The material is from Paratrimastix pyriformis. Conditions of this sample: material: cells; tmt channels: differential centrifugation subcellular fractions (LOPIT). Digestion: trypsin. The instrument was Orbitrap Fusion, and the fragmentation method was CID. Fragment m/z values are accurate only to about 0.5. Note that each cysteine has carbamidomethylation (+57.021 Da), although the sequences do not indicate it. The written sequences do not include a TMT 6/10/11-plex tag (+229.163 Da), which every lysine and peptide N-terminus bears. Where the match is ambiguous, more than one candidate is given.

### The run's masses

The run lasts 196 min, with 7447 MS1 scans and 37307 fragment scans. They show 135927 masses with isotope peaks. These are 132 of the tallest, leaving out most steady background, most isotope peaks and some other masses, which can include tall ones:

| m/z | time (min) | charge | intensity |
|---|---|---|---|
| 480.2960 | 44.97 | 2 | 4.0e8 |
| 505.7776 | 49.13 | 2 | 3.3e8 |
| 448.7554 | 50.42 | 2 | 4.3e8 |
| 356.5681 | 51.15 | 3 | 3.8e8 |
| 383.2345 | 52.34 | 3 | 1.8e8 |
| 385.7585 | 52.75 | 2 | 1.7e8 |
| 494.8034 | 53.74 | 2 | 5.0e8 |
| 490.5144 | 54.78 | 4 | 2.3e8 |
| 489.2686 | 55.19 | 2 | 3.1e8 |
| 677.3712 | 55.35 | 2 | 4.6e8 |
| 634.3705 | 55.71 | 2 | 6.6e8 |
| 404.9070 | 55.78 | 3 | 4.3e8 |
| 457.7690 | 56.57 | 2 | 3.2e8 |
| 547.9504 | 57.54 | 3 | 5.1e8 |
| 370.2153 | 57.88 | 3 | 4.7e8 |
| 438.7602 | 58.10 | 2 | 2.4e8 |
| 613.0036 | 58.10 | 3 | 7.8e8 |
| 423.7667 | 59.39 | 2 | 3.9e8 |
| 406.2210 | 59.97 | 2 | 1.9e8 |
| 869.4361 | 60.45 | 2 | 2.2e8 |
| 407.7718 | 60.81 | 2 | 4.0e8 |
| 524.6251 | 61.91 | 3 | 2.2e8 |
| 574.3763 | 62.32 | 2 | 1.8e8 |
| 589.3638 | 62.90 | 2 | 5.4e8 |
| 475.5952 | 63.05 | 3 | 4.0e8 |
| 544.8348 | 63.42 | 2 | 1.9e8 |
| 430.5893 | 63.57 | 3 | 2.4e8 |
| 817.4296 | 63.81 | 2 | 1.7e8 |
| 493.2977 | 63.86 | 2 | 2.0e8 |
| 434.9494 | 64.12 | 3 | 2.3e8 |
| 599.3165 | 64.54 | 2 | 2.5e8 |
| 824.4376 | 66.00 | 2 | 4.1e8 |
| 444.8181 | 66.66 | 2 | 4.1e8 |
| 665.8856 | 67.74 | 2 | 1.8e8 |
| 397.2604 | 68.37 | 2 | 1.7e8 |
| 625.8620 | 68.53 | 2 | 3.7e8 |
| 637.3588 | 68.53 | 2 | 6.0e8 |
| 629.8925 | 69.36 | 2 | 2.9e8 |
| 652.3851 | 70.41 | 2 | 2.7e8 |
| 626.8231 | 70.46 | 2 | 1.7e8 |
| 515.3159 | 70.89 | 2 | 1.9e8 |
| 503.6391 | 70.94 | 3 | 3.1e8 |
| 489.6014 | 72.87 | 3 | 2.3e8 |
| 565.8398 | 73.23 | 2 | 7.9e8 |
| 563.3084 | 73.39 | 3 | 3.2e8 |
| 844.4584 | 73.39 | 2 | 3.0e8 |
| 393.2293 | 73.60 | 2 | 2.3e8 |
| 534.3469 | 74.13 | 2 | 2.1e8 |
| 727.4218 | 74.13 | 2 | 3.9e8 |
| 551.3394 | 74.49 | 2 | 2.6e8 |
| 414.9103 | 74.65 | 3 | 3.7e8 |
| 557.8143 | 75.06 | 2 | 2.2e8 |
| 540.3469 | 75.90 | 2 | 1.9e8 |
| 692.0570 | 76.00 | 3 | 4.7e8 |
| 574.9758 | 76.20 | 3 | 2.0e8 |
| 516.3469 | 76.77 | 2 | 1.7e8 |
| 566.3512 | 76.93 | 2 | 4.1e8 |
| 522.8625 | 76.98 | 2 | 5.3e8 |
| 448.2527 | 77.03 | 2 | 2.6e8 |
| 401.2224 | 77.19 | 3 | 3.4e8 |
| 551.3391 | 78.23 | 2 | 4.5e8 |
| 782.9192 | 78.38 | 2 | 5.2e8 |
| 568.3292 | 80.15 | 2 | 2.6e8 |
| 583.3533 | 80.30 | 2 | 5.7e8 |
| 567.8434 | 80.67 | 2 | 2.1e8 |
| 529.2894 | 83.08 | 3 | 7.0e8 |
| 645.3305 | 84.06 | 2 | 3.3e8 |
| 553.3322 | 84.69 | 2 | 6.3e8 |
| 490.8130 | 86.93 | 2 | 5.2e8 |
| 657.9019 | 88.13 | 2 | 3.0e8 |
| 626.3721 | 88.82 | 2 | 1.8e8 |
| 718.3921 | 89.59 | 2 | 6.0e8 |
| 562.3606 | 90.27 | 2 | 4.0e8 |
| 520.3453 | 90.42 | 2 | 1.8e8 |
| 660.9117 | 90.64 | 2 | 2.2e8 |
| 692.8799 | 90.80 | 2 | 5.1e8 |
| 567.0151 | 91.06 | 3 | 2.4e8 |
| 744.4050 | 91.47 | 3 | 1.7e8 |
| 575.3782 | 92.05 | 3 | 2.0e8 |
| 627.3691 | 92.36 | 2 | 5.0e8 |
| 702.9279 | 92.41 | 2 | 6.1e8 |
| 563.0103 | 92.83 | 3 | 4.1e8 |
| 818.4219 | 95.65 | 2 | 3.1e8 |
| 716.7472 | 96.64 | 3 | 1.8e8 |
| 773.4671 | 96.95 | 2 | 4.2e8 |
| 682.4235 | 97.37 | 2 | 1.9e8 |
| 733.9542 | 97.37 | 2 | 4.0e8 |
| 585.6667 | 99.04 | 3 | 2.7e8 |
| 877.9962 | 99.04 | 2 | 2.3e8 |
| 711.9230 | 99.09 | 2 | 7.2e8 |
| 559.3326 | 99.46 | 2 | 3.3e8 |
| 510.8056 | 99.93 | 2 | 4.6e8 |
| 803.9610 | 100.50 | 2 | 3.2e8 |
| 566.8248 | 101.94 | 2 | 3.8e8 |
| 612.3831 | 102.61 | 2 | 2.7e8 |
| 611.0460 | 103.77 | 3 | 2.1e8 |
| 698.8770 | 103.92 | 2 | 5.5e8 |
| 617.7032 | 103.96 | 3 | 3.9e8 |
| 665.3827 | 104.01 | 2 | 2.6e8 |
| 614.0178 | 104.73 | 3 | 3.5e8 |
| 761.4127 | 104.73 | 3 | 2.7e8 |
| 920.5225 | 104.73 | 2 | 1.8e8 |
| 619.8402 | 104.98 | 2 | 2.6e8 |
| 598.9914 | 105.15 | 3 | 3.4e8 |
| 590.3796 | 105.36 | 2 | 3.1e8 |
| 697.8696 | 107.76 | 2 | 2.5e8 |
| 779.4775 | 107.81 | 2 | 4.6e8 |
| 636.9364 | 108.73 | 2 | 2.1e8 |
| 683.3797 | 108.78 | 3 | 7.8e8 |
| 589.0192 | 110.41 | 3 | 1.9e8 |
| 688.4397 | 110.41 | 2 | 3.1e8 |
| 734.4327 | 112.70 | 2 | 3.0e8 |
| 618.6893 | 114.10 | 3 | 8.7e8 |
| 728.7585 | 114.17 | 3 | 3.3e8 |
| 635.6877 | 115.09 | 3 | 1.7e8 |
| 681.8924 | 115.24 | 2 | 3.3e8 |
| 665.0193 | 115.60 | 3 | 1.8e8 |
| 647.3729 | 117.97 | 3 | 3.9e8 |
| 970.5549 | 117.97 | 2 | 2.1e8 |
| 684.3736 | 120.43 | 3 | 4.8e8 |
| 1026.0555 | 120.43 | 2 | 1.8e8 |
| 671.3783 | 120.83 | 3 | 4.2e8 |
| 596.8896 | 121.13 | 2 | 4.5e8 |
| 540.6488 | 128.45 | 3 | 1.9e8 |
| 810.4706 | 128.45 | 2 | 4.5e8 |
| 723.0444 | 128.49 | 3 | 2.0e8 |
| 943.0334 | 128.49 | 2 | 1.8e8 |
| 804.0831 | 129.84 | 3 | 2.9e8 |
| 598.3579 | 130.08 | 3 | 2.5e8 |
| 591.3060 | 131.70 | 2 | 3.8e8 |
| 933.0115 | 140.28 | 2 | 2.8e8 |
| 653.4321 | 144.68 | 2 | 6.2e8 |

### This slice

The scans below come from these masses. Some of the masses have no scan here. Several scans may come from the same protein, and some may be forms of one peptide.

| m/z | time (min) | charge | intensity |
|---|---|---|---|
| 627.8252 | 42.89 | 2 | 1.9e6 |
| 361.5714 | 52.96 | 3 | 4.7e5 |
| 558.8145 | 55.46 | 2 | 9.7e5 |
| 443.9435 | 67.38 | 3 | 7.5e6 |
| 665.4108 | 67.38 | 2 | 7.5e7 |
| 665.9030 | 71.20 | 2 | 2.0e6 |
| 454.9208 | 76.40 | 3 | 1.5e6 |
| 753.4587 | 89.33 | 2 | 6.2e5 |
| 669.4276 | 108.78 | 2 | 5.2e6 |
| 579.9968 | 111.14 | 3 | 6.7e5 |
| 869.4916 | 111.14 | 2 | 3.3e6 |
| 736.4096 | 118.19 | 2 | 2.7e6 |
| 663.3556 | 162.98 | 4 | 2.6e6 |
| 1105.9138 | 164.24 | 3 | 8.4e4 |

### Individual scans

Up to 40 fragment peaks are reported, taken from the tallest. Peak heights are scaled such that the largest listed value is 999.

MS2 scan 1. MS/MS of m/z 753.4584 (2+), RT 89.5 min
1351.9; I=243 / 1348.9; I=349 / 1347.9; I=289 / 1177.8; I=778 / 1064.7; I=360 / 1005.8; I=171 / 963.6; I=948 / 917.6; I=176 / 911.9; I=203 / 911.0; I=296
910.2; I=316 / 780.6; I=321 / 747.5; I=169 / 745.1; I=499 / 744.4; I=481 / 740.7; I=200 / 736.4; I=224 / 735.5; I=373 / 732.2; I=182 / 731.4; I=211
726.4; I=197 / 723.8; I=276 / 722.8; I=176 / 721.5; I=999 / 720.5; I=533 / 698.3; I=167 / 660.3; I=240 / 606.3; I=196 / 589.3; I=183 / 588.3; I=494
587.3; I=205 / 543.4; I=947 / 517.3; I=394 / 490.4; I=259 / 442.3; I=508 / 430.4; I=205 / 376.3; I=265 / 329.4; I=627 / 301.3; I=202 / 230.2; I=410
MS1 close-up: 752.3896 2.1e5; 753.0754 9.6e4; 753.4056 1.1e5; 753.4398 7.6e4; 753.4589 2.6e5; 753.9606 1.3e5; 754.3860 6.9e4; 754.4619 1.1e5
Putative IDs: {"VLTPNYVNK": 0.99}
Protein: asparaginase (PAPYR_932, A0ABQ8UUV0)
Fragment matches: 301.3 is a_1, 329.4 is b_1, 376.3 is y_1, 442.3 is b_2, 490.4 is y_2, 543.4 is b_3, 744.4 is precursor-H2O++, 917.6 is b_6, 963.6 is y_6, 1064.7 is y_7, 1177.8 is y_8

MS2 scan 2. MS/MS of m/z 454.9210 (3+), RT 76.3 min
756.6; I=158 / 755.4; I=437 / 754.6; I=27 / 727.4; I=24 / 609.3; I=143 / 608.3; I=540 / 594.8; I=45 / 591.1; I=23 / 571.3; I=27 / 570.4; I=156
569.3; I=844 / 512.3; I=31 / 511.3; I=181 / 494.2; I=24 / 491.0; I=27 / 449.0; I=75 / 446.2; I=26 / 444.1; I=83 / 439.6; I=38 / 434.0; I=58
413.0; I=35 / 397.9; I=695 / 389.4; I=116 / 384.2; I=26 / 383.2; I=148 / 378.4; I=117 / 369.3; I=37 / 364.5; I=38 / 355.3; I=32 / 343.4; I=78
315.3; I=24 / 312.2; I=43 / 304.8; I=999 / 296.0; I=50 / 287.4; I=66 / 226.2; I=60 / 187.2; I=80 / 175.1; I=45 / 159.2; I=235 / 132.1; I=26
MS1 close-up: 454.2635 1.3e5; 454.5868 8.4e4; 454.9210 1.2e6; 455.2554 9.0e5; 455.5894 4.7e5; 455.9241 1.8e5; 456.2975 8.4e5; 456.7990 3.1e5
Putative IDs: {"LPEWPQAHR": 0.99}
Protein: Nucleolar complex-associated protein 3 (PAPYR_877, A0ABQ8UT17)
Fragment matches: 159.2 is W immonium, 175.1 is y_1, 304.8 is y_5++, 312.2 is y_2, 315.3 is a_1, 343.4 is b_1, 378.4 is b_4++, 383.2 is y_3, 384.2 is y_3 isotope, 389.4 is y_6-NH3++, 397.9 is y_6++, 511.3 is y_4, 512.3 is y_4 isotope, 569.3 is b_3, 570.4 is b_3 isotope, 594.8 is b_8++, 608.3 is y_5, 609.3 is y_5 isotope, 755.4 is b_4

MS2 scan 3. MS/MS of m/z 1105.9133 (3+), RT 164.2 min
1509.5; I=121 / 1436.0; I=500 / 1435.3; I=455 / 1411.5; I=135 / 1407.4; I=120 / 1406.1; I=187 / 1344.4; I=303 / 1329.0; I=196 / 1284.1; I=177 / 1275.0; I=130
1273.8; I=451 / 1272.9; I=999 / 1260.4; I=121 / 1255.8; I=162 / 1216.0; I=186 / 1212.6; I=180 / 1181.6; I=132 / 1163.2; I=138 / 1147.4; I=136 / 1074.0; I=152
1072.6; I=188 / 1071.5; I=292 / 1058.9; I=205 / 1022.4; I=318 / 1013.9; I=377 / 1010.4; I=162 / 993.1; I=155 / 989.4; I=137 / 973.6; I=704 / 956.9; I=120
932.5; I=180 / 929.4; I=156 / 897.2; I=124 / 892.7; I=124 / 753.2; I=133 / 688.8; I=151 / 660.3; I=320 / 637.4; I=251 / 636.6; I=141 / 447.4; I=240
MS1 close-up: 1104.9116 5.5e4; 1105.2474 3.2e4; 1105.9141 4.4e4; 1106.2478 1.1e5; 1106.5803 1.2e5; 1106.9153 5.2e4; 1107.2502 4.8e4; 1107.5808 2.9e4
Putative IDs: {"YVISEYSPLLDSSNM[+15.9949]VPTDWLNVAK": 0.60}
Protein: asparaginase (PAPYR_932, A0ABQ8UUV0), if the peptide is right
Fragment matches: 447.4 is y_2, 660.3 is y_4, 1013.9 is b_16-H2O++, 1022.4 is b_16++, 1071.5 is b_7, 1072.6 is b_7 isotope, 1272.9 is y_9, 1273.8 is y_9 isotope, 1329.0 is b_21++, 1435.3 is b_23++

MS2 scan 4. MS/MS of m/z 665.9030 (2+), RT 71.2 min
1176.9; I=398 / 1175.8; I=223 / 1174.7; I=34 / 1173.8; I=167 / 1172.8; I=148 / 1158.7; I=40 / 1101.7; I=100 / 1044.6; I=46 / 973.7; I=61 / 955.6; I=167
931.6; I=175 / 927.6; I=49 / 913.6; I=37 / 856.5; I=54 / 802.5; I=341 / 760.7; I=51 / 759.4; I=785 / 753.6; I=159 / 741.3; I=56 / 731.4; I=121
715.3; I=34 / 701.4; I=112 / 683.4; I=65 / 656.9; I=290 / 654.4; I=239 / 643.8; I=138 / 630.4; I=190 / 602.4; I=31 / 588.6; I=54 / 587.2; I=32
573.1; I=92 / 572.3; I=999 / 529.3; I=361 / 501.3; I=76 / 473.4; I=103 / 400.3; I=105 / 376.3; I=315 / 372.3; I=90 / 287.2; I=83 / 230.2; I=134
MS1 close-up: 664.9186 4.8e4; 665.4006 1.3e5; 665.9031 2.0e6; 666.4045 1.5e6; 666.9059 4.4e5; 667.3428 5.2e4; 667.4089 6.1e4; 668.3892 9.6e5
Putative IDs: {"GLQ[+0.9840]TEPVK": 0.99}
Protein: Saposin B-type domain-containing protein (PAPYR_2130, A0ABQ8UW07)
Fragment matches: 287.2 is b_1, 372.3 is a_2, 376.3 is y_1, 400.3 is b_2, 501.3 is a_3, 529.3 is b_3, 572.3 is y_3, 573.1 is y_3 isotope, 602.4 is a_4, 630.4 is b_4, 656.9 is precursor-H2O++, 683.4 is y_4-H2O, 701.4 is y_4, 731.4 is a_5, 741.3 is b_5-H2O, 759.4 is b_5, 802.5 is y_5, 856.5 is b_6, 913.6 is y_6-H2O, 927.6 is a_7, 931.6 is y_6, 955.6 is b_7, 1044.6 is y_7

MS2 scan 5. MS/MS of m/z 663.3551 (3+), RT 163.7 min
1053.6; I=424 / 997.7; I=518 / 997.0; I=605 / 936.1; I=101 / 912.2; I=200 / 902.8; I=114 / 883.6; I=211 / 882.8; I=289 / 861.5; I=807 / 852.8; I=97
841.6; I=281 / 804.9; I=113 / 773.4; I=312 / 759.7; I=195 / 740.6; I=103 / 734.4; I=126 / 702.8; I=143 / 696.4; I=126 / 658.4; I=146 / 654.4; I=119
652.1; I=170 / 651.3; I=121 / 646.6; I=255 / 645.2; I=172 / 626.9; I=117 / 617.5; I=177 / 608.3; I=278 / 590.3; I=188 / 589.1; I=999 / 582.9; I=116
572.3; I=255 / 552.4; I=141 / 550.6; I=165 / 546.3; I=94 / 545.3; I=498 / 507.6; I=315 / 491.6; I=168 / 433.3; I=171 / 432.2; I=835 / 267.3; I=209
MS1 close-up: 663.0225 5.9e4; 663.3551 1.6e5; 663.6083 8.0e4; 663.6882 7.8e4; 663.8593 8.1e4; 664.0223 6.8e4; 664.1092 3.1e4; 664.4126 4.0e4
Putative IDs: {"LLQAADPWNNQQITF": 0.60}
Protein: EF hand protein (PAPYR_4565, A0ABQ8UJW3), if the peptide is right
Fragment matches: 267.3 is y_2, 804.9 is b_12++, 841.6 is b_6, 861.5 is b_13++, 912.2 is b_14++

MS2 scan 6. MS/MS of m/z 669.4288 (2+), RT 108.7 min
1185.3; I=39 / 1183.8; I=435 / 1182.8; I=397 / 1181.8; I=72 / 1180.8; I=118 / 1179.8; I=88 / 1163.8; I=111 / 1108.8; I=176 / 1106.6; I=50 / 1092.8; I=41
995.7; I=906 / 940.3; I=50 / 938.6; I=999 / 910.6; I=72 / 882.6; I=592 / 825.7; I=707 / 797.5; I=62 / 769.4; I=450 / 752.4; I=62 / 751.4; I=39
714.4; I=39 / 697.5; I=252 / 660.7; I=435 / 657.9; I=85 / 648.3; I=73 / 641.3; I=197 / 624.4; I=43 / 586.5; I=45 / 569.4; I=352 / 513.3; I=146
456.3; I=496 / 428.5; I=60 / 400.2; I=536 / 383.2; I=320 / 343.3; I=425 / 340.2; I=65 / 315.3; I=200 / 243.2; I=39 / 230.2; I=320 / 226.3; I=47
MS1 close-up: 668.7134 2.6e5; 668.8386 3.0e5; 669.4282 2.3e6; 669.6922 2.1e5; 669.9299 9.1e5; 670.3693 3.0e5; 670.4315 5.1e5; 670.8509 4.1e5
Putative IDs: {"LLLQQIPGAR": 0.99}
Protein: Nucleolar complex-associated protein 3 (PAPYR_877, A0ABQ8UT17)
Fragment matches: 315.3 is a_1, 343.3 is b_1, 383.2 is y_4-NH3, 400.2 is y_4, 456.3 is b_2, 513.3 is y_5, 569.4 is b_3, 624.4 is y_6-NH3, 641.3 is y_6, 660.7 is precursor-H2O++, 697.5 is b_4, 751.4 is y_7-H2O, 752.4 is y_7-NH3, 769.4 is y_7, 797.5 is a_5, 825.7 is b_5, 882.6 is y_8, 910.6 is a_6, 938.6 is b_6, 995.7 is y_9, 1092.8 is b_8, 1163.8 is b_9

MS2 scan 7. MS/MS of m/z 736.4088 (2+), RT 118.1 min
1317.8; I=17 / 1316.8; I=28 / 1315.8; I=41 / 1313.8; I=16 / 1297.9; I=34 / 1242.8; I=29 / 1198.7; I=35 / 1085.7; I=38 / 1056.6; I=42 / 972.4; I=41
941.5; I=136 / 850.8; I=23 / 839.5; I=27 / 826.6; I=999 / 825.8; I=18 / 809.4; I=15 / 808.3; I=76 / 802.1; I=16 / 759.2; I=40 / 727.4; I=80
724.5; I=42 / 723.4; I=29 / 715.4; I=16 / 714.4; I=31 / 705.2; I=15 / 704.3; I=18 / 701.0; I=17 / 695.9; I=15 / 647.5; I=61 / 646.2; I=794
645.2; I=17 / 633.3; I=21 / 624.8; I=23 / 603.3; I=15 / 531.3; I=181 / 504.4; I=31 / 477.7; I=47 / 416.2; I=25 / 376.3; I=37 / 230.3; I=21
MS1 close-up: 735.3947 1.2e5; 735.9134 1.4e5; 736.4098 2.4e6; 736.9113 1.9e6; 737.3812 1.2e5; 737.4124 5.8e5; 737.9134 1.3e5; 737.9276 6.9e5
Putative IDs: {"WDDPATGLLVR": 0.99}
Protein: DNA ligase III (PAPYR_1228, A0ABQ8USF0)
Fragment matches: 416.2 is b_1, 531.3 is b_2, 646.2 is b_3, 727.4 is precursor-H2O++, 826.6 is y_8, 941.5 is y_9, 972.4 is b_7, 1056.6 is y_10, 1085.7 is b_8, 1198.7 is b_9, 1297.9 is b_10

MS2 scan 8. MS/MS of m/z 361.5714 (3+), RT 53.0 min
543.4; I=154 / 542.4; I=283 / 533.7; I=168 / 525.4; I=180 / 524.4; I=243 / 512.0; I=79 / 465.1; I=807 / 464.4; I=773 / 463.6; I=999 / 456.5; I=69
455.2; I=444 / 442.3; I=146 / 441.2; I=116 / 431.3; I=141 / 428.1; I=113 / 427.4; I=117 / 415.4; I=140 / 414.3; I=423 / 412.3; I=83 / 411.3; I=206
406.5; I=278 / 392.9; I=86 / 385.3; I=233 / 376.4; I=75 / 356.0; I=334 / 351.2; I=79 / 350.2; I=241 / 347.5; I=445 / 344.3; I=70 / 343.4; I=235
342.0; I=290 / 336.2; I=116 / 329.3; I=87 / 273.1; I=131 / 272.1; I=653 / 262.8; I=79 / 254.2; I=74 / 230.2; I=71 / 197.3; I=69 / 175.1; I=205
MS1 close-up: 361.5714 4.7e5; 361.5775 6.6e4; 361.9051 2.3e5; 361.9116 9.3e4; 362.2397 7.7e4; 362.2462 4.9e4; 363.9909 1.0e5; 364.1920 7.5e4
Putative IDs: {"IAQRLPR": 0.40, "LAQRIPR": 0.40}
The I/L forms fit the peaks equally well.
Protein: DNA polymerase lambda (PAPYR_6448, A0ABQ8UHL8), if the peptide is right
Fragment matches, assuming the first: 175.1 is y_1, 254.2 is y_2-H2O, 272.1 is y_2, 343.4 is b_1, 385.3 is y_3, 406.5 is b_5++, 414.3 is b_2, 415.4 is b_2 isotope, 455.2 is b_6++, 524.4 is b_3-H2O or y_4-NH3, 542.4 is b_3

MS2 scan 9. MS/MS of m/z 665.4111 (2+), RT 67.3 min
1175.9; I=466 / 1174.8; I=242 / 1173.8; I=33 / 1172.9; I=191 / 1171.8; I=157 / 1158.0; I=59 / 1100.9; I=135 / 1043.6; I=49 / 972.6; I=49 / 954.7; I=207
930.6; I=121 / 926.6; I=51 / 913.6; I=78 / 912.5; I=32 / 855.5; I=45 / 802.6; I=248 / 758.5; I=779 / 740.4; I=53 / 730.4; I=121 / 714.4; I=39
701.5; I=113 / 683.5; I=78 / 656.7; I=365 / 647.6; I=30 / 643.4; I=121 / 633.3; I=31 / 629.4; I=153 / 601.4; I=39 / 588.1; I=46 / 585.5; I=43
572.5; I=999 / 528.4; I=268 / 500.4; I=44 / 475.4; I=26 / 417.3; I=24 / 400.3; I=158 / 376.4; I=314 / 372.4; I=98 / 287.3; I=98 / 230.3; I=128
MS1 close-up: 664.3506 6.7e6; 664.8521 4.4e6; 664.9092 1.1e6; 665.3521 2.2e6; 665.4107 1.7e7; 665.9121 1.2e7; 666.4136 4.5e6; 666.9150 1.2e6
Compared with scan 4, this peptide measures about 0.98 Da lighter. Recurring here: that scan's b_1, b_2, y_1, y_3, y_4 and y_5.
Putative IDs: {"GLQTEPVK": 0.99}
Protein: Saposin B-type domain-containing protein (PAPYR_2130, A0ABQ8UW07)
Fragment matches: 287.3 is b_1, 372.4 is a_2, 376.4 is y_1, 400.3 is b_2, 475.4 is y_2, 500.4 is a_3, 528.4 is b_3, 572.5 is y_3, 601.4 is a_4, 629.4 is b_4, 656.7 is precursor-H2O++, 683.5 is y_4-H2O, 701.5 is y_4, 730.4 is a_5, 740.4 is b_5-H2O, 758.5 is b_5, 802.6 is y_5, 855.5 is b_6, 912.5 is y_6-H2O, 913.6 is y_6-NH3, 926.6 is a_7, 930.6 is y_6, 954.7 is b_7, 1043.6 is y_7

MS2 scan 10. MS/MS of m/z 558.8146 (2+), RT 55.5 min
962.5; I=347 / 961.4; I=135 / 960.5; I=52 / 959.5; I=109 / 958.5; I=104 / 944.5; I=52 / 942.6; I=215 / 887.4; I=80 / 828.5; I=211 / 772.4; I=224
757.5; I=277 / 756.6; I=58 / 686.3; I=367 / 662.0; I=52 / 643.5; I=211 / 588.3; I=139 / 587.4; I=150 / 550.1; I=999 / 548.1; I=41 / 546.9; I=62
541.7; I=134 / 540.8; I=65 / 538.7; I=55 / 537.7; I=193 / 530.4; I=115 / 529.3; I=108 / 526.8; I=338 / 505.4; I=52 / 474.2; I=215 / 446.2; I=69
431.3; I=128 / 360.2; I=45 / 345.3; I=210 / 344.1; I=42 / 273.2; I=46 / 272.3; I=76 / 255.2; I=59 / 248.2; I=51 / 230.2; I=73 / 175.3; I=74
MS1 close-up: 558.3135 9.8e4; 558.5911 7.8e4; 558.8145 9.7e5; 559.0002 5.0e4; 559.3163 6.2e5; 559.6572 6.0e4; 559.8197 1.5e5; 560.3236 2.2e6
Putative IDs: {"DELVAANR": 0.99}
Protein: Saposin B-type domain-containing protein (PAPYR_2130, A0ABQ8UW07)
Fragment matches: 175.3 is y_1, 272.3 is y_2-NH3, 345.3 is b_1, 360.2 is y_3, 431.3 is y_4, 446.2 is a_2, 474.2 is b_2, 530.4 is y_5, 550.1 is precursor-H2O++, 587.4 is b_3, 643.5 is y_6, 686.3 is b_4, 757.5 is b_5, 772.4 is y_7, 828.5 is b_6, 942.6 is b_7

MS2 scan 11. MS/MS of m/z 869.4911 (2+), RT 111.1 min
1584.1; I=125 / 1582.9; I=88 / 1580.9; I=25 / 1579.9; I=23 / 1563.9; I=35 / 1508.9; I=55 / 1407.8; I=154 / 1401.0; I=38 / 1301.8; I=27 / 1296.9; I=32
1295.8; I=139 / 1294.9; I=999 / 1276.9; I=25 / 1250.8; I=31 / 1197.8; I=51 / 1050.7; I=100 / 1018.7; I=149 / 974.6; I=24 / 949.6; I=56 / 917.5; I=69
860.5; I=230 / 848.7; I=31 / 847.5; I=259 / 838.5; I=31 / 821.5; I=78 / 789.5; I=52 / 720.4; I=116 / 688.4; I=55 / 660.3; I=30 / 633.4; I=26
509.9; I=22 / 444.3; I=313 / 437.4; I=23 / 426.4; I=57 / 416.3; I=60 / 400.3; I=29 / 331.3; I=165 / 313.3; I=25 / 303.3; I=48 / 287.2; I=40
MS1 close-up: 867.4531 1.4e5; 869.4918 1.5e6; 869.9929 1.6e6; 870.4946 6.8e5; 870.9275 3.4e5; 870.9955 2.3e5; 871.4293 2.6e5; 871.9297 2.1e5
Putative IDs: {"TLPFTQTPSVVYR": 0.99}
Protein: Nucleolar complex-associated protein 3 (PAPYR_877, A0ABQ8UT17)
Fragment matches: 303.3 is a_1, 331.3 is b_1, 416.3 is a_2, 426.4 is b_2-H2O, 437.4 is y_3, 444.3 is b_2, 660.3 is a_4, 688.4 is b_4, 720.4 is y_6, 789.5 is b_5, 821.5 is y_7, 860.5 is precursor-H2O++, 917.5 is b_6, 949.6 is y_8, 1018.7 is b_7, 1050.7 is y_9, 1197.8 is y_10, 1276.9 is y_11-H2O, 1294.9 is y_11, 1295.8 is y_11 isotope, 1301.8 is b_10, 1401.0 is b_11, 1407.8 is y_12, 1563.9 is b_12

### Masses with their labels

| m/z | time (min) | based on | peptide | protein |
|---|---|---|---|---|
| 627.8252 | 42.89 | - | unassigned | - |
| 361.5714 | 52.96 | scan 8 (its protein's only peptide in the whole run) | IAQRLPR (only a guess) | DNA polymerase lambda (A0ABQ8UHL8), if the peptide is right (rests on one peptide) |
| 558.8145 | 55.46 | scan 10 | DELVAANR | Saposin B-type domain-containing protein (A0ABQ8UW07) |
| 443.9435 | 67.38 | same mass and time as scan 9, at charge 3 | GLQTEPVK | Saposin B-type domain-containing protein (A0ABQ8UW07) |
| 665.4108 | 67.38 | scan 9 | GLQTEPVK | Saposin B-type domain-containing protein (A0ABQ8UW07) |
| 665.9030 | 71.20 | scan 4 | GLQ[+0.9840]TEPVK | Saposin B-type domain-containing protein (A0ABQ8UW07) |
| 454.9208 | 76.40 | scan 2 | LPEWPQAHR | Nucleolar complex-associated protein 3 (A0ABQ8UT17) |
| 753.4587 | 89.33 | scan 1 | VLTPNYVNK | asparaginase (A0ABQ8UUV0) |
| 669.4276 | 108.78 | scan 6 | LLLQQIPGAR | Nucleolar complex-associated protein 3 (A0ABQ8UT17) |
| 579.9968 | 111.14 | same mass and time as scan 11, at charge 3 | TLPFTQTPSVVYR | Nucleolar complex-associated protein 3 (A0ABQ8UT17) |
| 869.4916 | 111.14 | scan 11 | TLPFTQTPSVVYR | Nucleolar complex-associated protein 3 (A0ABQ8UT17) |
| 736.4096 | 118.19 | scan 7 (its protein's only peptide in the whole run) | WDDPATGLLVR | DNA ligase III (A0ABQ8USF0) (rests on one peptide) |
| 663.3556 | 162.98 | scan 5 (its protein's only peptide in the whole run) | LLQAADPWNNQQITF (uncertain) | EF hand protein (A0ABQ8UJW3), if the peptide is right (rests on one peptide) |
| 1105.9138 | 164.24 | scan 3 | YVISEYSPLLDSSNM[+15.9949]VPTDWLNVAK (uncertain) | asparaginase (A0ABQ8UUV0), if the peptide is right |

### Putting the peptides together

- Scans 2, 6 and 11: 3 peptides of Nucleolar complex-associated protein 3 (PAPYR_877, A0ABQ8UT17). These scans cover residues 407-415, 527-536 and 619-631 of its 791 residues.
- Scans 4, 9 and 10: 2 peptides of Saposin B-type domain-containing protein (PAPYR_2130, A0ABQ8UW07). These scans cover residues 164-171 and 199-206 of its 380 residues.